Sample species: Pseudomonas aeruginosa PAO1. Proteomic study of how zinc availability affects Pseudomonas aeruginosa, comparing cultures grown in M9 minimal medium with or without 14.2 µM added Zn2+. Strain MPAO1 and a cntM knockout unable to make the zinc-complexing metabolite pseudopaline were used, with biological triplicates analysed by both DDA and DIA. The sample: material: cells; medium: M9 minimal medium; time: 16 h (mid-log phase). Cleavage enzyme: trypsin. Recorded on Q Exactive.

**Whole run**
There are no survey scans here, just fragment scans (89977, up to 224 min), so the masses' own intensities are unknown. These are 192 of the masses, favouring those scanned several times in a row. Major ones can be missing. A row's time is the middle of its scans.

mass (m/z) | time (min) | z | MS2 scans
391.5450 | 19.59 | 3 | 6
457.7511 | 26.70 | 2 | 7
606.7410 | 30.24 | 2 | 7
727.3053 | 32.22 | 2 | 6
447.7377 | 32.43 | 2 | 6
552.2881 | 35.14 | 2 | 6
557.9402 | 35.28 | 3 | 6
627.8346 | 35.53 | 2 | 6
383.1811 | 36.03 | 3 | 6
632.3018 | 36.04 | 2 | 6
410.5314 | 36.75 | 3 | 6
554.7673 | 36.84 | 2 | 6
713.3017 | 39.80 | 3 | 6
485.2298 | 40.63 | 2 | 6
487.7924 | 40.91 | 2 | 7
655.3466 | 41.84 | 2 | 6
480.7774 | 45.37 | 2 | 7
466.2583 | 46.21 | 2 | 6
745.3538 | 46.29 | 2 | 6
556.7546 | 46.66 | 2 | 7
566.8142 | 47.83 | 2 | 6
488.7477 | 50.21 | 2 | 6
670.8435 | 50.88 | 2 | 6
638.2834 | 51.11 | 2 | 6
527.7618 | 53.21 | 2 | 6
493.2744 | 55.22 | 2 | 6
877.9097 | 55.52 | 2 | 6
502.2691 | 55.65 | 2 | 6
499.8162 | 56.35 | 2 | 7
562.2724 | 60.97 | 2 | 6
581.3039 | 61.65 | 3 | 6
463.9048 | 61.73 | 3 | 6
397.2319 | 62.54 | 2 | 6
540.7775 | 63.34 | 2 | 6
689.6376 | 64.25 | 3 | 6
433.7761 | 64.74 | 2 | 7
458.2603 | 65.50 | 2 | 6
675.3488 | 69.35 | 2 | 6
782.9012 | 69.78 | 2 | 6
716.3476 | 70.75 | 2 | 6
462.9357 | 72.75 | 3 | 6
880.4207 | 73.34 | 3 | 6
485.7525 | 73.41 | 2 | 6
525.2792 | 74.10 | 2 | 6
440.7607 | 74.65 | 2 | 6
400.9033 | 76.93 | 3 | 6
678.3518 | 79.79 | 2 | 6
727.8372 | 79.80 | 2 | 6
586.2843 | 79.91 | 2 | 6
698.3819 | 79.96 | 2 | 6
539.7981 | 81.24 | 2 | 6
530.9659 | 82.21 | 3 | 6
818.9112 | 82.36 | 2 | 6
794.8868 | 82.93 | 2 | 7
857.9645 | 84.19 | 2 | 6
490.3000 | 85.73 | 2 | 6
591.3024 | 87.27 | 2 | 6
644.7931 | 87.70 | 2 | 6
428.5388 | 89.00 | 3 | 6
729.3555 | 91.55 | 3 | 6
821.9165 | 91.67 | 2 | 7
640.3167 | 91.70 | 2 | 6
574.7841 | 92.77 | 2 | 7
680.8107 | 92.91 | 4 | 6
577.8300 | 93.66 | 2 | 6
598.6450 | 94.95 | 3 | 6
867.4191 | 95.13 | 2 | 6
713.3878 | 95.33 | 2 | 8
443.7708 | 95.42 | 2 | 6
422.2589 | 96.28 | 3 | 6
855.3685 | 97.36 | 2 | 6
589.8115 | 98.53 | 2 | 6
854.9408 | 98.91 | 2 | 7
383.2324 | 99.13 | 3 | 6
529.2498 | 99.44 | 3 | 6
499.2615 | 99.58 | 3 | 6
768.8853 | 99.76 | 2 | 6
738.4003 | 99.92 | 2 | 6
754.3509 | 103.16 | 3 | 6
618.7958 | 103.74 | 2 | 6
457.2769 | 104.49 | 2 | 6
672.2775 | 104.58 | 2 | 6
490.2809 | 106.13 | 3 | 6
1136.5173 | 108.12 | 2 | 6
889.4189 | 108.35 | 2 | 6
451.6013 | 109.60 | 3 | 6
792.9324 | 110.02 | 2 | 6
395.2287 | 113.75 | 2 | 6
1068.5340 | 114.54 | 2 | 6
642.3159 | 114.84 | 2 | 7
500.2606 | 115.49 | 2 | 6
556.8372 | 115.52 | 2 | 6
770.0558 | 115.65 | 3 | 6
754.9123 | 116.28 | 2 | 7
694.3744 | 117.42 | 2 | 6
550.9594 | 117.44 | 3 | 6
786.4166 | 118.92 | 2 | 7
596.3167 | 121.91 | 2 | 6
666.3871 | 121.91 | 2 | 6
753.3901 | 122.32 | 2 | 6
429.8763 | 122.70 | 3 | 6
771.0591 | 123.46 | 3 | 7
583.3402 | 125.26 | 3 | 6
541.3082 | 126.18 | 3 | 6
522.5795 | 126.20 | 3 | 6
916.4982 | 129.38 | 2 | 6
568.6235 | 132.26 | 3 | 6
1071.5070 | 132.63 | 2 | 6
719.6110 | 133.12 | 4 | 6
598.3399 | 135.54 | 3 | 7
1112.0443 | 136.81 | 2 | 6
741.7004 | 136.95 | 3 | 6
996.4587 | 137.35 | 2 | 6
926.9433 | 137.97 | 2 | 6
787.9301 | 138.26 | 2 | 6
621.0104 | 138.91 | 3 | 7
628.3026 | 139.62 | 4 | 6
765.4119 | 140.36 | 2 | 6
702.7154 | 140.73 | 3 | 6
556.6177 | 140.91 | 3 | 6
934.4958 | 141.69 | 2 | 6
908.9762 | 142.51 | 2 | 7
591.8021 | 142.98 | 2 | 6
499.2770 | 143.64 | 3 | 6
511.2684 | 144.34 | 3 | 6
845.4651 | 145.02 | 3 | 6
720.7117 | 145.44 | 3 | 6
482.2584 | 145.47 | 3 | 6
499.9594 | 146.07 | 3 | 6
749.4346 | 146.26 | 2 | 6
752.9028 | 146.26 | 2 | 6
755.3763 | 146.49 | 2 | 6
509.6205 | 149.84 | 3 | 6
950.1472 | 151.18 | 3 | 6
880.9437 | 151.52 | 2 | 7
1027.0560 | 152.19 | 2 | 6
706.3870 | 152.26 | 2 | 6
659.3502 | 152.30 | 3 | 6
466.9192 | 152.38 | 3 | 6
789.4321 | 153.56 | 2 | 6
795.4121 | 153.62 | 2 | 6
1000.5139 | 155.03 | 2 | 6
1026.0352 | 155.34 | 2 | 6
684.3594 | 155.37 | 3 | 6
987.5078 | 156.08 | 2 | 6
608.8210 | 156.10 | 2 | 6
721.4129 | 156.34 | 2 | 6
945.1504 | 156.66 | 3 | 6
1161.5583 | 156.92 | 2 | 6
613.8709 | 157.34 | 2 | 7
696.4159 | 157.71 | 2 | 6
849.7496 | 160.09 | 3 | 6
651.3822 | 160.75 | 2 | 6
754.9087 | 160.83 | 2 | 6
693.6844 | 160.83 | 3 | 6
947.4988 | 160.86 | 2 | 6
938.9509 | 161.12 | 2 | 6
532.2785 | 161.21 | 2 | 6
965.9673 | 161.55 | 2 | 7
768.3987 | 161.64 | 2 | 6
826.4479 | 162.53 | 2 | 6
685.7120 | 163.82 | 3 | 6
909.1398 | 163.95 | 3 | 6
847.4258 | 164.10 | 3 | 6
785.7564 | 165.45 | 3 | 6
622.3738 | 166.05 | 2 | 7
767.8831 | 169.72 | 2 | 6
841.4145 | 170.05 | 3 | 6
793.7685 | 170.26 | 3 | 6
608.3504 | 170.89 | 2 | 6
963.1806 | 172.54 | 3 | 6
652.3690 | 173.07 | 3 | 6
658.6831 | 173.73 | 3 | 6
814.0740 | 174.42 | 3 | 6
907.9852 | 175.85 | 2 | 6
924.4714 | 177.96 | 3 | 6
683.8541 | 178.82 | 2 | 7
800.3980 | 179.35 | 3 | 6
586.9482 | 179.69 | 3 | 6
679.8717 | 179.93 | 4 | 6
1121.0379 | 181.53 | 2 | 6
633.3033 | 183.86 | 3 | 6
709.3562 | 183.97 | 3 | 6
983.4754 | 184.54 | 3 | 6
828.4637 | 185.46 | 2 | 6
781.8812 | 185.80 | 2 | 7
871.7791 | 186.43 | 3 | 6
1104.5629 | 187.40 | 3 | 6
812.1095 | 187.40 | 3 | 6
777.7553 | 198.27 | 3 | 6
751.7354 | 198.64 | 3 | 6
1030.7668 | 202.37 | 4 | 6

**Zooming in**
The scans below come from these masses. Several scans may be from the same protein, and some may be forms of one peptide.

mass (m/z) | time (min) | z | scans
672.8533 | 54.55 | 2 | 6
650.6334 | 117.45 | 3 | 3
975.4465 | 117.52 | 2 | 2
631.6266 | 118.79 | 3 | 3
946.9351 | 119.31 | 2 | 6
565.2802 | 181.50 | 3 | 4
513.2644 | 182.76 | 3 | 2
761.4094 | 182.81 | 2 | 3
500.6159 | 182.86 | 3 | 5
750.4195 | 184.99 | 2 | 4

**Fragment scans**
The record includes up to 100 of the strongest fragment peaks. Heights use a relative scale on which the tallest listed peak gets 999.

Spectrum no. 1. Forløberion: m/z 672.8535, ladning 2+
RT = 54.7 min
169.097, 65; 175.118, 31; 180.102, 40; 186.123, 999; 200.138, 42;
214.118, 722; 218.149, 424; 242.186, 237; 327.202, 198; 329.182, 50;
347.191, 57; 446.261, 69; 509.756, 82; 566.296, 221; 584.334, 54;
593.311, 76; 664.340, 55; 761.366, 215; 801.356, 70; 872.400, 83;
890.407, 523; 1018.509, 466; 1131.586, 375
Explained peaks:
- a2, 186.12
- y2-H2O, 200.14
- b2, 214.12
- y2, 218.15
- int(LK), 242.19
- b3, 327.20
- y3-H2O, 329.18
- y3, 347.19
- y4, 446.26
- y9++, 509.76
- y10++, 566.30
- b5, 584.33
- prec-NH3++, 664.34
- y7, 761.37
- y8-H2O, 872.40
- y8, 890.41
- y9, 1018.51
- y10, 1131.59
Best match: NVLKEGEEVEAK
Probability correct: 99%
Alternatives: none in contention
From: Small ribosomal subunit protein bS1 (rpsA, Q9HZ71)

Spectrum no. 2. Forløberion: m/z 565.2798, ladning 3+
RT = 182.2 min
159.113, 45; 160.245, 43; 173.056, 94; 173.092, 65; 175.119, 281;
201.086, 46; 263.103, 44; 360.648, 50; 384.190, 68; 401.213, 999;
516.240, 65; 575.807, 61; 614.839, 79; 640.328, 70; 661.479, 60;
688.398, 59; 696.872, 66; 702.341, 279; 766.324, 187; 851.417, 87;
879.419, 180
Explained peaks:
- b2, 173.06
- y1, 175.12
- y3-NH3, 384.19
- y3, 401.21
- y4, 516.24
- y11++, 640.33
- y12++, 696.87
- y6, 702.34
- b7, 766.32
Best match: GDELETVILSVDPER plus a sodium ion in place of a proton (+21.982 Da), site not determined
Probability correct: 90%
Alternatives: none in contention
From: Small ribosomal subunit protein bS1 (rpsA, Q9HZ71)

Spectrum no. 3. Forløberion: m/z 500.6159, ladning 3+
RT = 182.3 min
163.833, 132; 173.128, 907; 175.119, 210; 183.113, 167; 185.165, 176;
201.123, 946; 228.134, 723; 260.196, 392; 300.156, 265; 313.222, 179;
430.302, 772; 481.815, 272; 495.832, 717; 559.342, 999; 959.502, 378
Explained peaks:
- int(IS-CO), 173.13
- int(IS-H2O), 183.11
- int(IS), 201.12
- b3, 228.13
- y2, 260.20
- int(IEG), 300.16
- y4, 430.30
- y5, 559.34
- y9, 959.50
Best match: GAVISLGDDIEGILK
Probability correct: 90%
Alternatives: none in contention
From: Small ribosomal subunit protein bS1 (rpsA, Q9HZ71)

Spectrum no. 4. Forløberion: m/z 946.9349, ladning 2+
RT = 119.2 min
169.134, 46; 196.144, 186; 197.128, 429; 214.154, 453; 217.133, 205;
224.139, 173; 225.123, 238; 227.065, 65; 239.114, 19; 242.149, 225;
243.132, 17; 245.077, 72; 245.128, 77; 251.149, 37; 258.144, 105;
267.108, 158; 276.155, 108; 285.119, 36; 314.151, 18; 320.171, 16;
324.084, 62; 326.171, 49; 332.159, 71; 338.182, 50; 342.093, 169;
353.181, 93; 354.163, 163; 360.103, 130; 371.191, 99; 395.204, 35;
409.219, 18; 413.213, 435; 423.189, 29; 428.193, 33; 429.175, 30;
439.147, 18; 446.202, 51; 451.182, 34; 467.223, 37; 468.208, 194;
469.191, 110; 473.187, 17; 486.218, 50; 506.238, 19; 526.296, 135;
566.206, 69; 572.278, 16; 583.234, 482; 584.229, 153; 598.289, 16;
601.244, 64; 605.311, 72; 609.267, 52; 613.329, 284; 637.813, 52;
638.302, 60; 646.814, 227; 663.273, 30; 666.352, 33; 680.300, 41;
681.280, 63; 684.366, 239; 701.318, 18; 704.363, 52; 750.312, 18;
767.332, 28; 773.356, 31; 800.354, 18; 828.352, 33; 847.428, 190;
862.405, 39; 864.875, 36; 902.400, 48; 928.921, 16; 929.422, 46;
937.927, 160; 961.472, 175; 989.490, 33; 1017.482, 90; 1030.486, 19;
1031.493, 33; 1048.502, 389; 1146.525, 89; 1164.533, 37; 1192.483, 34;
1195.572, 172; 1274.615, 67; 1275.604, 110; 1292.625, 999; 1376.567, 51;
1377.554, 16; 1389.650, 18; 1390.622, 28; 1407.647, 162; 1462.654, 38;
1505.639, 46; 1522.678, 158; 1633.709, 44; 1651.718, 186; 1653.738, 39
Explained peaks:
- a2, 214.15
- int(PF-CO), 217.13
- b2-H2O, 224.14
- b2-NH3, 225.12
- int(ED-H2O), 227.07
- int(HE-CO), 239.11
- b2, 242.15
- int(LE), 243.13
- int(ED), 245.08
- int(PF), 245.13
- int(LH), 251.15
- y2-H2O, 258.14
- int(HE), 267.11
- y2, 276.16
- int(PFS-H2O), 314.15
- int(SLH-H2O), 320.17
- int(PFS), 332.16
- int(SLH), 338.18
- int(EDD-H2O), 342.09
- b3-H2O, 353.18
- b3-NH3, 354.16
- int(EDD), 360.10
- b3, 371.19
- y3-H2O, 395.20
- int(ASLH), 409.22
- y3, 413.21
- int(PFSN), 446.20
- int(SLHE), 467.22
- b4-H2O, 468.21
- b4-NH3, 469.19
- int(LEDD), 473.19
- b4, 486.22
- y4, 526.30
- b5-H2O, 583.23
- y10++, 598.29
- b5, 601.24
- int(PFSNY), 609.27
- y5, 613.33
- y11-H2O++, 637.81
- y11-NH3++, 638.30
- y11++, 646.81
- y6-H2O, 666.35
- int(PFSNYA), 680.30
- y6, 684.37
- b14-H2O++, 800.35
- y7, 847.43
- b15-H2O++, 864.88
- prec-H2O++, 937.93
- y8, 961.47
- y9-H2O, 1030.49
- y9, 1048.50
- b10-NH3, 1192.48
- y10, 1195.57
- y11-H2O, 1274.62
- y11-NH3, 1275.60
- y11, 1292.63
- y12-H2O, 1389.65
- y12-NH3, 1390.62
- y12, 1407.65
- b13-H2O, 1462.65
- y13-NH3, 1505.64
- y13, 1522.68
- y14-H2O, 1633.71
- y14, 1651.72
Best match: QLEDDPFSNYASLHEK
Probability correct: 99%
Alternatives: none in contention
From: Small ribosomal subunit protein bS1 (rpsA, Q9HZ71)

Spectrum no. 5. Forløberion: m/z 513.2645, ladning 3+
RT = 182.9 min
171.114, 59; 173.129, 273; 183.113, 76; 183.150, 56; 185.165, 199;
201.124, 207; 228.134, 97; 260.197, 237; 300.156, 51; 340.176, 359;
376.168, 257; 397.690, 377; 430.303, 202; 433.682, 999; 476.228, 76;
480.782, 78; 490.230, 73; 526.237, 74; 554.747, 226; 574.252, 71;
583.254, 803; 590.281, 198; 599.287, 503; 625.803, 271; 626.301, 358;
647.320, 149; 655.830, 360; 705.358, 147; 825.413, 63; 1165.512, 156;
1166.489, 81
Explained peaks:
- b3, 228.13
- y2, 260.20
- int(IEG), 300.16
- y4, 430.30
- y9-H2O++, 490.23
- y11-H2O++, 590.28
- y11++, 599.29
- y12-NH3++, 647.32
- y12++, 655.83
- y13++, 705.36
- b12, 1165.51
Best match: GAVISLGDDIEGILK with a calcium ion in place of two protons (+37.947 Da); the site is not settled
Probability correct: 40%
Alternatives: none in contention
From: Small ribosomal subunit protein bS1 (rpsA, Q9HZ71), if the peptide is right

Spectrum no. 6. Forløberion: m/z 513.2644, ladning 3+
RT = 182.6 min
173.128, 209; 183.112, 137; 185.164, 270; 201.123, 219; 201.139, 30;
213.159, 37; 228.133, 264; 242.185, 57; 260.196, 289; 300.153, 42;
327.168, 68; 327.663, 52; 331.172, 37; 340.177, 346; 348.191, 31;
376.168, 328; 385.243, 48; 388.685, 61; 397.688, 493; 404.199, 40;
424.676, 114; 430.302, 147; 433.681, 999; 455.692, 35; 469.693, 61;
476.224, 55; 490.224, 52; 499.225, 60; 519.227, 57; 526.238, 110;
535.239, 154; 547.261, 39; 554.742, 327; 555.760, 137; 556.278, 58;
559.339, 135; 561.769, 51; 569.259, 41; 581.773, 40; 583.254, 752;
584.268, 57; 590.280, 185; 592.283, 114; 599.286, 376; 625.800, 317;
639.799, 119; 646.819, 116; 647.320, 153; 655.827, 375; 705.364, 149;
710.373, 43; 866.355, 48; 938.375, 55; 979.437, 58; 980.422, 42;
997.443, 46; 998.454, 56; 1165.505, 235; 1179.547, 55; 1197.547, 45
Relative to scan 3, this peptide measures about 37.95 Da heavier. The peaks in common include scan 3's b3, y2, y4 and y5. Moved by the same mass: scan 3's y9 to 997.44.
Explained peaks:
- b3, 228.13
- y2-H2O, 242.19
- y2, 260.20
- int(IEG), 300.15
- y4, 430.30
- y9-H2O++, 490.22
- y9++, 499.23
- y10-NH3++, 547.26
- y10++, 555.76
- y5, 559.34
- y11-H2O++, 590.28
- y11++, 599.29
- y12-H2O++, 646.82
- y12-NH3++, 647.32
- y12++, 655.83
- y13++, 705.36
- b9, 866.36
- b10, 979.44
- y9-NH3, 980.42
- y9, 997.44
- y9 isotope, 998.45
- b12, 1165.51
- y11-H2O, 1179.55
- y11, 1197.55
Best match: GAVISLGDDIEGILK plus a calcium ion in place of two protons (+37.947 Da), site not determined
Probability correct: 90%
Alternatives: none in contention
From: Small ribosomal subunit protein bS1 (rpsA, Q9HZ71)

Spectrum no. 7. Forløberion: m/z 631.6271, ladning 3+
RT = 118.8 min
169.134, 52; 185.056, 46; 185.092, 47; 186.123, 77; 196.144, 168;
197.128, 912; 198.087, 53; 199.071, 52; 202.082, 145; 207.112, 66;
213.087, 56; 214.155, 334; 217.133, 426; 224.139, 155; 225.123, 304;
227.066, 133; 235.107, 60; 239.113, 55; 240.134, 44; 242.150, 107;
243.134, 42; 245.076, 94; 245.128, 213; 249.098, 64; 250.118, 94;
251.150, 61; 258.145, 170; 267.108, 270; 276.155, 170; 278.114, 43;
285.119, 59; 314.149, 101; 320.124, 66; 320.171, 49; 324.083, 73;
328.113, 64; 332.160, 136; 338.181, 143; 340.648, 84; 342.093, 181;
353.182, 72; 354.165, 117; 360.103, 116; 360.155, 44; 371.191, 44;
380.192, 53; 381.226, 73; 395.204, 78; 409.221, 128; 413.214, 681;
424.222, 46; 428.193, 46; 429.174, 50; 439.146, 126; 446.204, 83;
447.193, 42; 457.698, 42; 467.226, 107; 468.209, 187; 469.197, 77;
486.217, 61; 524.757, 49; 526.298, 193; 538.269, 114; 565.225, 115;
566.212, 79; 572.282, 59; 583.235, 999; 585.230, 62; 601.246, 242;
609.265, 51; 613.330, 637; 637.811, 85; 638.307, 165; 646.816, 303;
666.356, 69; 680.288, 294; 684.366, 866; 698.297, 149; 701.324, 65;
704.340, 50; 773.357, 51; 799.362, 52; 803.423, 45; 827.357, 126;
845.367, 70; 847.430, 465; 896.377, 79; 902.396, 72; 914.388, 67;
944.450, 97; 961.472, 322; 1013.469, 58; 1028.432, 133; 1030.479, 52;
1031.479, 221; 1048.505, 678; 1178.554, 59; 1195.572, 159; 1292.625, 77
The same neutral mass as scan 4, at another charge and at about the same time. The peaks in common include that scan's y5, y6, y7, y8, y9, y10, y11 and y11++.
Explained peaks:
- int(DP-CO), 185.09
- int(SN), 202.08
- y3++, 207.11
- int(DP), 213.09
- a2, 214.16
- int(PF-CO), 217.13
- b2-H2O, 224.14
- b2-NH3, 225.12
- int(ED-H2O), 227.07
- int(FS), 235.11
- int(HE-CO), 239.11
- b2, 242.15
- int(LE), 243.13
- int(ED), 245.08
- int(PF), 245.13
- int(HE-H2O), 249.10
- int(NY-CO), 250.12
- int(LH), 251.15
- y2-H2O, 258.15
- int(HE), 267.11
- y2, 276.16
- int(NY), 278.11
- int(PFS-H2O), 314.15
- int(SLH-H2O), 320.17
- int(DDP), 328.11
- int(PFS), 332.16
- int(SLH), 338.18
- int(EDD-H2O), 342.09
- b3-H2O, 353.18
- b3-NH3, 354.17
- int(EDD), 360.10
- int(DPF), 360.16
- b3, 371.19
- int(LHE), 380.19
- y3-H2O, 395.20
- int(ASLH), 409.22
- y3, 413.21
- y7++, 424.22
- int(PFSN), 446.20
- int(SLHE), 467.23
- b4-H2O, 468.21
- b4-NH3, 469.20
- b4, 486.22
- y9++, 524.76
- y4, 526.30
- b5-H2O, 583.24
- b5, 601.25
- int(PFSNY), 609.27
- y5, 613.33
- y11-H2O++, 637.81
- y11-NH3++, 638.31
- y11++, 646.82
- y6-H2O, 666.36
- b6-H2O, 680.29
- y6, 684.37
- b6, 698.30
- b7-H2O, 827.36
- b7, 845.37
- y7, 847.43
- b8-H2O, 914.39
- y8-NH3, 944.45
- y8, 961.47
- b9-H2O, 1028.43
- y9-NH3, 1031.48
- y9, 1048.51
- y10-NH3, 1178.55
- y10, 1195.57
- y11, 1292.63
Best match: QLEDDPFSNYASLHEK
Probability correct: 99%
Alternatives: none in contention
From: Small ribosomal subunit protein bS1 (rpsA, Q9HZ71)

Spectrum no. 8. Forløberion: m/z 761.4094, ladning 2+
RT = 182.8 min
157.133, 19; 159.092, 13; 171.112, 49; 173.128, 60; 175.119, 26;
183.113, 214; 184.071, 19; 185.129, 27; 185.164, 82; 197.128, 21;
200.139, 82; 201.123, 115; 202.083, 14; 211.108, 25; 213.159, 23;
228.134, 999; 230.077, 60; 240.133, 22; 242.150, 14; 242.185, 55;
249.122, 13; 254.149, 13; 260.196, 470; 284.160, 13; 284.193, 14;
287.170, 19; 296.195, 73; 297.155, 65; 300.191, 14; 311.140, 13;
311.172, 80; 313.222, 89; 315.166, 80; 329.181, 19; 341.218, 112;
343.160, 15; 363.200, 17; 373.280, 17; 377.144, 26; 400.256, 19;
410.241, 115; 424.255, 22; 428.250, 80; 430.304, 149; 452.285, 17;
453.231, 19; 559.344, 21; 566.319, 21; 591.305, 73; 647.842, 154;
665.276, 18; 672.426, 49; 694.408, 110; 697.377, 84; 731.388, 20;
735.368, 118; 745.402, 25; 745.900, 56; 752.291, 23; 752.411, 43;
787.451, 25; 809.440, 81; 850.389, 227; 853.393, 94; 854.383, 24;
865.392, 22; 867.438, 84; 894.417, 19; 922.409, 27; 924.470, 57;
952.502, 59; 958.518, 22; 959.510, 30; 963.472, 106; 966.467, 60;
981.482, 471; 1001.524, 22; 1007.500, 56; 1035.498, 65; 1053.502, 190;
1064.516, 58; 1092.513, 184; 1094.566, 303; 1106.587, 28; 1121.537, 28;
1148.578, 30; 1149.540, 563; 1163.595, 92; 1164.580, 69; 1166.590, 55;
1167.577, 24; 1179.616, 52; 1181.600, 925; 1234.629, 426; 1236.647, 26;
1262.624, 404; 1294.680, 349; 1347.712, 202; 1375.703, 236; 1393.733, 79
Relative to scan 3, the neutral mass is about 21.98 Da heavier. The peaks in common include that scan's b3, y2, y4 and y5. Shifted by that mass: scan 3's y9 to 981.48.
Explained peaks:
- int(AV), 171.11
- int(IS-CO), 173.13
- int(IS-H2O), 183.11
- int(VI-CO), 185.16
- a3, 200.14
- int(IS), 201.12
- int(VI), 213.16
- b3, 228.13
- y2-H2O, 242.19
- y2, 260.20
- int(VIS), 300.19
- a4, 313.22
- b4, 341.22
- y3, 373.28
- a5, 400.26
- b5-H2O, 410.24
- b5, 428.25
- y4, 430.30
- y5, 559.34
- y11++, 591.31
- y12++, 647.84
- y6, 672.43
- y13++, 697.38
- b8, 735.37
- prec-H2O++, 752.41
- y7, 787.45
- b9, 850.39
- y8, 924.47
- b10, 963.47
- y9, 981.48
- a11, 1064.52
- b11, 1092.51
- y10, 1094.57
- a12, 1121.54
- b12, 1149.54
- y11-H2O, 1163.60
- y11-NH3, 1164.58
- y11, 1181.60
- a13, 1234.63
- b13, 1262.62
- y12, 1294.68
- a14, 1347.71
- b14, 1375.70
- y13, 1393.73
Best match: GAVISLGDDIEGILK with a sodium ion in place of a proton (+21.982 Da); the site is not settled
Probability correct: 90%
Alternatives: none in contention
From: Small ribosomal subunit protein bS1 (rpsA, Q9HZ71)

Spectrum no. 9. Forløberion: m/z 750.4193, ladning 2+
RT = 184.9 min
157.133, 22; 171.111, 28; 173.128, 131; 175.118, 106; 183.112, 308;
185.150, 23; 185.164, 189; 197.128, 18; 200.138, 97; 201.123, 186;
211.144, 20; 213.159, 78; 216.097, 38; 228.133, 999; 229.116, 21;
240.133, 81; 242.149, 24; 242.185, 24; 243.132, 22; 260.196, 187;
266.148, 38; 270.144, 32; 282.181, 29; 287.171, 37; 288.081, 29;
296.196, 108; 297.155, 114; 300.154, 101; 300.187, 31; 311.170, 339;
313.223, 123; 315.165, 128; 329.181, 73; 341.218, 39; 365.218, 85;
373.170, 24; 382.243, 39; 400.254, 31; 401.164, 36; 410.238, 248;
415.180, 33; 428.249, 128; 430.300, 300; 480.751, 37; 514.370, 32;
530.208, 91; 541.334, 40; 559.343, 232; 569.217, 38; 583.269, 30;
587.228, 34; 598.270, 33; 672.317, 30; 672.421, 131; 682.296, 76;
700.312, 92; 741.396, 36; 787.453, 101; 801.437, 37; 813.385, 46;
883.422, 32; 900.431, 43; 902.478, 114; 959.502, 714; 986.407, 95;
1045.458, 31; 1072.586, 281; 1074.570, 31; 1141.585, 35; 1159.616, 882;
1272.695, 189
The same neutral mass as scan 3, in a different charge state, but 3 min later. Shared peaks include that scan's b3, y2, y4, y5 and y9.
Explained peaks:
- int(AV), 171.11
- int(IS-CO), 173.13
- int(IS-H2O), 183.11
- int(VI-CO), 185.16
- a3, 200.14
- int(IS), 201.12
- int(VI), 213.16
- b3, 228.13
- int(DI), 229.12
- y2-H2O, 242.19
- int(IE), 243.13
- y2, 260.20
- int(GDD), 288.08
- int(IEG), 300.15
- a4, 313.22
- b4, 341.22
- int(SLGD), 373.17
- a5, 400.25
- int(LGDD), 401.16
- b5-H2O, 410.24
- int(DIEG), 415.18
- b5, 428.25
- y4, 430.30
- b6, 541.33
- y5, 559.34
- y6, 672.42
- y7, 787.45
- y8, 902.48
- y9, 959.50
- y10, 1072.59
- y11, 1159.62
- y12, 1272.70
Best match: GAVISLGDDIEGILK
Probability correct: 99%
Alternatives: none in contention
From: Small ribosomal subunit protein bS1 (rpsA, Q9HZ71)

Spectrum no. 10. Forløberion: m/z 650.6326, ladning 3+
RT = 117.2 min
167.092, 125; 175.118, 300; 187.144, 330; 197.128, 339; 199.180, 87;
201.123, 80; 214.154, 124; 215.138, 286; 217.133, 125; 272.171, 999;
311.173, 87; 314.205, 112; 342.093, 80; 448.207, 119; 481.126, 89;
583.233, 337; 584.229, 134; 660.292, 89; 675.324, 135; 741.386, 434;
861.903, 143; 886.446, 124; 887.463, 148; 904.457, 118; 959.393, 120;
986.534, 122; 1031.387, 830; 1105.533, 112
Explained peaks:
- a2, 214.15
- b5-H2O, 583.23
- b5-NH3, 584.23
- y11++, 675.32
- y6, 741.39
- y7-H2O, 886.45
- y7, 904.46
- y9, 1105.53
Best match: QLEDDPFSNYASLH[+57.0215]EK
Probability correct: 35%
Alternatives: none in contention
From: Small ribosomal subunit protein bS1 (rpsA, Q9HZ71), if the peptide is right

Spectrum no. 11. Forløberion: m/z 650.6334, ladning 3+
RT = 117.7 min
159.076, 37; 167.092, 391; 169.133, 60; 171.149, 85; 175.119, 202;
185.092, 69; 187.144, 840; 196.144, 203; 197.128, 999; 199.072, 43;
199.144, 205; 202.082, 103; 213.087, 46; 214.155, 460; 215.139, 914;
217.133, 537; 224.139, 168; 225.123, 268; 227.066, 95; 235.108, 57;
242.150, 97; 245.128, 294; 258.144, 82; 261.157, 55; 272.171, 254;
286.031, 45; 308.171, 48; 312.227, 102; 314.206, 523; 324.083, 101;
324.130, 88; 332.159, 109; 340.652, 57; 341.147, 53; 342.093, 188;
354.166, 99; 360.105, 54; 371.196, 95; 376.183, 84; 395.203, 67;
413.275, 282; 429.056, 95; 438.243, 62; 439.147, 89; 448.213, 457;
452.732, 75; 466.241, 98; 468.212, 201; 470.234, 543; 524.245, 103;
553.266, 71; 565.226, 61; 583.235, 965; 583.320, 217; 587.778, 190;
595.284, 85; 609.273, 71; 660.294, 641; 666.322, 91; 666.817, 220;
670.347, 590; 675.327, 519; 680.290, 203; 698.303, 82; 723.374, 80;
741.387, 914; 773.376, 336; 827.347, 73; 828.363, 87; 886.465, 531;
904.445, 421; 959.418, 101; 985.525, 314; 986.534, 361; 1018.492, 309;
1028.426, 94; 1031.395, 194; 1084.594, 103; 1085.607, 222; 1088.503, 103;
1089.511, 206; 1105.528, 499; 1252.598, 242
Compared with scan 7, the neutral mass is about 57.02 Da heavier. The peaks in common include that scan's b2, b3 and b6. Shifted by that mass: that scan's y3 to 470.23, y4 to 583.32, y5 to 670.35, y6 to 741.39, y7 to 904.45.
Explained peaks:
- a2, 214.16
- b2-H2O, 224.14
- b2-NH3, 225.12
- b2, 242.15
- y2-H2O, 258.14
- int(PFS), 332.16
- int(EDD-H2O), 342.09
- b3-NH3, 354.17
- int(EDD), 360.11
- b3, 371.20
- int(SLH[+57.0215]), 395.20
- y7++, 452.73
- int(ASLH[+57.0215]), 466.24
- b4-H2O, 468.21
- y3, 470.23
- int(SLH[+57.0215]E), 524.25
- y9++, 553.27
- b5-H2O, 583.24
- y4, 583.32
- y11-H2O++, 666.32
- y11-NH3++, 666.82
- y5, 670.35
- y11++, 675.33
- b6-H2O, 680.29
- b6, 698.30
- y6-H2O, 723.37
- y6, 741.39
- b7-H2O, 827.35
- y7, 904.45
- y8, 1018.49
- b9-H2O, 1028.43
- y9-NH3, 1088.50
- y9, 1105.53
- y10, 1252.60
Best match: QLEDDPFSNYASLH[+57.0215]EK
Probability correct: 75%
Alternatives: none in contention
From: Small ribosomal subunit protein bS1 (rpsA, Q9HZ71), if the peptide is right

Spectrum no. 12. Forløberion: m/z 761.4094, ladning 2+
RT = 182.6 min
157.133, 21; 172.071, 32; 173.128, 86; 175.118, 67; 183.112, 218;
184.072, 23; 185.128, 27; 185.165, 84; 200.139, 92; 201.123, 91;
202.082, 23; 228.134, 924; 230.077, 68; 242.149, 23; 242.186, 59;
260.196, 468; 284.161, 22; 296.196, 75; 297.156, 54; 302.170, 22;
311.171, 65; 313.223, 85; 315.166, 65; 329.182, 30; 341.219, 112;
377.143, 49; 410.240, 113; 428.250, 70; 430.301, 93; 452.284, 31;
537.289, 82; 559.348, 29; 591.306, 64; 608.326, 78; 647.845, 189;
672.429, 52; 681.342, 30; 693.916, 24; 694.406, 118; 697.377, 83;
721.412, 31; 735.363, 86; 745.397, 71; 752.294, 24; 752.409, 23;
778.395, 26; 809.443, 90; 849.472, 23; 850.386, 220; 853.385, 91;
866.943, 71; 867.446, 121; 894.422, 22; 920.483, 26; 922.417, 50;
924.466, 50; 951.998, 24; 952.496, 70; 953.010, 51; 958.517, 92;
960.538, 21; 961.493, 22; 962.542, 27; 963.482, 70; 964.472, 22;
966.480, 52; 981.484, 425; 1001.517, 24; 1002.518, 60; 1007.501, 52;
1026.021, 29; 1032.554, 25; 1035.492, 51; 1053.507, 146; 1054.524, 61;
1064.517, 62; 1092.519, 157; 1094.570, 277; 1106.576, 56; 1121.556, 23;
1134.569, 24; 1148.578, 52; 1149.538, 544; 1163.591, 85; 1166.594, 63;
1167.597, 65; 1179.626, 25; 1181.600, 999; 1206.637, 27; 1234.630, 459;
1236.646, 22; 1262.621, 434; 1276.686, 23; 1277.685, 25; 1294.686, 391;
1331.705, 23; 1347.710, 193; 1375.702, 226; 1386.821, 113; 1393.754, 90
The same precursor as scan 8 and at about the same time. A modification may sit on another residue here, which would move the fragments between the two sites. The peaks in common include scan 8's y9, y10, y11, y11++, y12, y12++, y13 and y13++.
Explained peaks:
- int(IS-CO), 173.13
- int(IS-H2O), 183.11
- a3, 200.14
- int(IS), 201.12
- b3, 228.13
- y2-H2O, 242.19
- y2, 260.20
- a4, 313.22
- b4, 341.22
- b5-H2O, 410.24
- b5, 428.25
- y4, 430.30
- y5, 559.35
- y11++, 591.31
- y12++, 647.85
- y6, 672.43
- y13++, 697.38
- prec-H2O++, 752.41
- y7, 809.44
- b9, 850.39
- y8, 924.47
- b10, 963.48
- y9, 981.48
- a11, 1064.52
- b11, 1092.52
- y10, 1094.57
- b12, 1149.54
- y11-H2O, 1163.59
- y11, 1181.60
- a13, 1234.63
- b13, 1262.62
- y12, 1294.69
- a14, 1347.71
- b14, 1375.70
- y13, 1393.75
Best match: GAVISLGDDIEGILK and a sodium ion in place of a proton (+21.982 Da), position not fixed by the fragments
Probability correct: 90%
Alternatives: none in contention
From: Small ribosomal subunit protein bS1 (rpsA, Q9HZ71)

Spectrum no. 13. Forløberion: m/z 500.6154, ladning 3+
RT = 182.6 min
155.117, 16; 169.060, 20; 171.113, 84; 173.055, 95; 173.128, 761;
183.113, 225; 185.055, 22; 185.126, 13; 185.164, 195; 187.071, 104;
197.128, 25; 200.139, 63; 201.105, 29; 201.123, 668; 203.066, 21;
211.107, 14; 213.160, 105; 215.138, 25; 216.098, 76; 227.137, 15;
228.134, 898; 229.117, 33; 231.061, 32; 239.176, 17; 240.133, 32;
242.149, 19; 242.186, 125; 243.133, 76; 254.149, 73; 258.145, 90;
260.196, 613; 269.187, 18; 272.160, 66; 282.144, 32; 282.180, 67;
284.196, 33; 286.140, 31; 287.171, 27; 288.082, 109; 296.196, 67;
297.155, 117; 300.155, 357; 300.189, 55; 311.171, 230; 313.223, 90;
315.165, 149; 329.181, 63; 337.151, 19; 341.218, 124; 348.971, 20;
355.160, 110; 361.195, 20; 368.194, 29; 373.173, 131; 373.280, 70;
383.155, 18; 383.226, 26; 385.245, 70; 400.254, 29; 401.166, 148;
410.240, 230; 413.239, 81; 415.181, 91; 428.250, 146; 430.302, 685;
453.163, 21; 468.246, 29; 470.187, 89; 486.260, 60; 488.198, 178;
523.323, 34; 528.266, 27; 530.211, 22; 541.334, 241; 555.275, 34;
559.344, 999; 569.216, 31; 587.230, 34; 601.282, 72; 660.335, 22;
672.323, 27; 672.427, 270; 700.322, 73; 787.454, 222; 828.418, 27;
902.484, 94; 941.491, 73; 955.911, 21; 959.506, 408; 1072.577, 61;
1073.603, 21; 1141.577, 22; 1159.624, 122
Same neutral mass as scan 9, in a different charge state, but 2 min earlier. Recurring here: that scan's y4, y5, y6, y7, y8, y9, y10 and y11.
Explained peaks:
- int(EG-H2O), 169.06
- int(AV), 171.11
- int(GD), 173.06
- int(IS-CO), 173.13
- int(IS-H2O), 183.11
- int(VI-CO), 185.16
- int(EG), 187.07
- a3, 200.14
- int(IS), 201.12
- int(DD-CO), 203.07
- int(VI), 213.16
- int(IE-CO), 215.14
- b3, 228.13
- int(DI), 229.12
- int(DD), 231.06
- int(SLG-H2O), 240.13
- y2-H2O, 242.19
- int(IE), 243.13
- int(SLG), 258.15
- y2, 260.20
- int(IEG-H2O), 282.14
- int(VIS-H2O), 282.18
- int(AVI), 284.20
- int(LGD), 286.14
- int(GDD), 288.08
- int(IEG), 300.16
- int(VIS), 300.19
- a4, 313.22
- b4, 341.22
- int(SLGD), 373.17
- y3, 373.28
- a5, 400.25
- int(LGDD), 401.17
- b5-H2O, 410.24
- int(IEGI), 413.24
- int(DIEG), 415.18
- b5, 428.25
- y4, 430.30
- b6-H2O, 523.32
- b6, 541.33
- y5, 559.34
- y6, 672.43
- y7, 787.45
- y8, 902.48
- b10, 941.49
- y9, 959.51
- y10, 1072.58
- y11, 1159.62
Best match: GAVISLGDDIEGILK
Probability correct: 99%
Alternatives: none in contention
From: Small ribosomal subunit protein bS1 (rpsA, Q9HZ71)

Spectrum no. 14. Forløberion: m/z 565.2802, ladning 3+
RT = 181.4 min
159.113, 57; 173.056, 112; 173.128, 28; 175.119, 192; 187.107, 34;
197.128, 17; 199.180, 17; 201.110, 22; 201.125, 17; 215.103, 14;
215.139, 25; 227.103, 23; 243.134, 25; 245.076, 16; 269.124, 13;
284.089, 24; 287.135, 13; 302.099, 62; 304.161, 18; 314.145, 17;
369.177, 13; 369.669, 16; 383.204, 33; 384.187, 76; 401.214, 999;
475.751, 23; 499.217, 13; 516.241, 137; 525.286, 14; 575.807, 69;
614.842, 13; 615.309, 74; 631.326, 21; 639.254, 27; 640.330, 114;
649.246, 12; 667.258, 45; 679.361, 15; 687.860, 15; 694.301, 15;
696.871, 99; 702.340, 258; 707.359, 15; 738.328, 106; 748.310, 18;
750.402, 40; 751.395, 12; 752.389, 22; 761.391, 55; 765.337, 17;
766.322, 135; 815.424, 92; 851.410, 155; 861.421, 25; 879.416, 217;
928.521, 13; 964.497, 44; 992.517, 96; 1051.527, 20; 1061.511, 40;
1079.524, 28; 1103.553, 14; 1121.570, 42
Same precursor as scan 2. Recurring here: that scan's b2, b7, y1, y3, y4, y6, y11++ and y12++.
Explained peaks:
- int(SV-CO), 159.11
- b2, 173.06
- int(TV-CO), 173.13
- y1, 175.12
- int(SV), 187.11
- y3++, 201.11
- int(TV), 201.13
- int(VD), 215.10
- int(EL-CO), 215.14
- int(PE), 227.10
- int(EL), 243.13
- int(DE), 245.08
- b3-H2O, 284.09
- y2-NH3, 287.14
- b3, 302.10
- y2, 304.16
- y3-H2O, 383.20
- y3-NH3, 384.19
- y3, 401.21
- y4-NH3, 499.22
- y4, 516.24
- y5, 615.31
- y11-H2O++, 631.33
- y11++, 640.33
- b6-H2O, 649.25
- b6, 667.26
- y12-H2O++, 687.86
- y12++, 696.87
- y6, 702.34
- a7, 738.33
- b7-H2O, 748.31
- y13-H2O++, 752.39
- y13++, 761.39
- b7, 766.32
- y7, 815.42
- a10, 1051.53
- b10-H2O, 1061.51
- b10, 1079.52
Best match: GDELETVILSVDPER with a sodium ion in place of a proton (+21.982 Da) (unlocalised)
Probability correct: 90%
Alternatives: none in contention
From: Small ribosomal subunit protein bS1 (rpsA, Q9HZ71)

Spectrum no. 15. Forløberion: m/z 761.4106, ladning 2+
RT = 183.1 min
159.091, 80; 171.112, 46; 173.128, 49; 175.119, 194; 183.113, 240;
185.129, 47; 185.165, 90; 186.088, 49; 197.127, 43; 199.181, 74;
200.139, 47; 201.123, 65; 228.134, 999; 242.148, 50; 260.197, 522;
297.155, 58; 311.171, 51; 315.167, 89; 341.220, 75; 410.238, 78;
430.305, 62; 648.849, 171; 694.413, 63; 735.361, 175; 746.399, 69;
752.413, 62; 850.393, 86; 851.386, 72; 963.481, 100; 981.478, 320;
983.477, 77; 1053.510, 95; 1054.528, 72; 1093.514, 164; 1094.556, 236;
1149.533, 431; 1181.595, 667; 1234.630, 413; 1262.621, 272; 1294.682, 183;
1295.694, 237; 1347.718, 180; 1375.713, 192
Same precursor as scan 8 and at about the same time. Recurring here: that scan's b13, b14, y2, y4, y9, y10, y11 and y12.
Explained peaks:
- int(AV), 171.11
- int(IS-CO), 173.13
- int(IS-H2O), 183.11
- a3, 200.14
- int(IS), 201.12
- b3, 228.13
- y2, 260.20
- b4, 341.22
- b5-H2O, 410.24
- y4, 430.31
- b8, 735.36
- prec-H2O++, 752.41
- b9, 850.39
- b10, 963.48
- y9, 981.48
- y10, 1094.56
- b12, 1149.53
- y11, 1181.60
- a13, 1234.63
- b13, 1262.62
- y12, 1294.68
- y12 isotope, 1295.69
- a14, 1347.72
- b14, 1375.71
Best match: GAVISLGDDIEGILK with a sodium ion in place of a proton (+21.982 Da) (unlocalised)
Probability correct: 90%
Alternatives: none in contention
From: Small ribosomal subunit protein bS1 (rpsA, Q9HZ71)

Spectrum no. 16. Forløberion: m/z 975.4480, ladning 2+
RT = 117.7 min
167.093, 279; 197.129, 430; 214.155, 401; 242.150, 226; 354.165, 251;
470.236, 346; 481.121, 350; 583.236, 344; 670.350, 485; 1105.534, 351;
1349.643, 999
Explained peaks:
- a2, 214.16
- b2, 242.15
- b3-NH3, 354.17
- y3, 470.24
- b5-H2O, 583.24
- y5, 670.35
- y9, 1105.53
- y11, 1349.64
Best match: QLEDDPFSNYASLH[+57.0215]EK
Probability correct: 35%
Alternatives: none in contention
From: Small ribosomal subunit protein bS1 (rpsA, Q9HZ71), if the peptide is right

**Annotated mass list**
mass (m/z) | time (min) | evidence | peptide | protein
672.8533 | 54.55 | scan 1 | NVLKEGEEVEAK | rpsA
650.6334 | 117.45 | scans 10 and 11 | QLEDDPFSNYASLH[+57.0215]EK (uncertain) | rpsA, if the peptide is right
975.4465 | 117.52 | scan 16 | QLEDDPFSNYASLH[+57.0215]EK (only a guess) | rpsA, if the peptide is right
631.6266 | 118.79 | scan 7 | QLEDDPFSNYASLHEK | rpsA
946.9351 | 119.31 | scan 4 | QLEDDPFSNYASLHEK | rpsA
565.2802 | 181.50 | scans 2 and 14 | GDELETVILSVDPER with a sodium ion in place of a proton (+21.982 Da) (unlocalised) | rpsA
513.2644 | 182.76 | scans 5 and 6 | GAVISLGDDIEGILK + a calcium ion in place of two protons (+37.947 Da) (site open) | rpsA
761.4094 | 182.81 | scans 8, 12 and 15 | GAVISLGDDIEGILK plus a sodium ion in place of a proton (+21.982 Da), site not determined | rpsA
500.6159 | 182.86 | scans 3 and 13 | GAVISLGDDIEGILK | rpsA
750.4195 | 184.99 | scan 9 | GAVISLGDDIEGILK | rpsA

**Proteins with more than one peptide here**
- Scans 1, 2, 3, 4, 6, 7, 8, 9, 12, 13, 14 and 15: 4 peptides of Small ribosomal subunit protein bS1 (rpsA, Q9HZ71). These scans cover residues 412-426, 435-450, 465-479 and 493-504 of its 559 residues. Scans 5, 10, 11 and 16 may belong here too.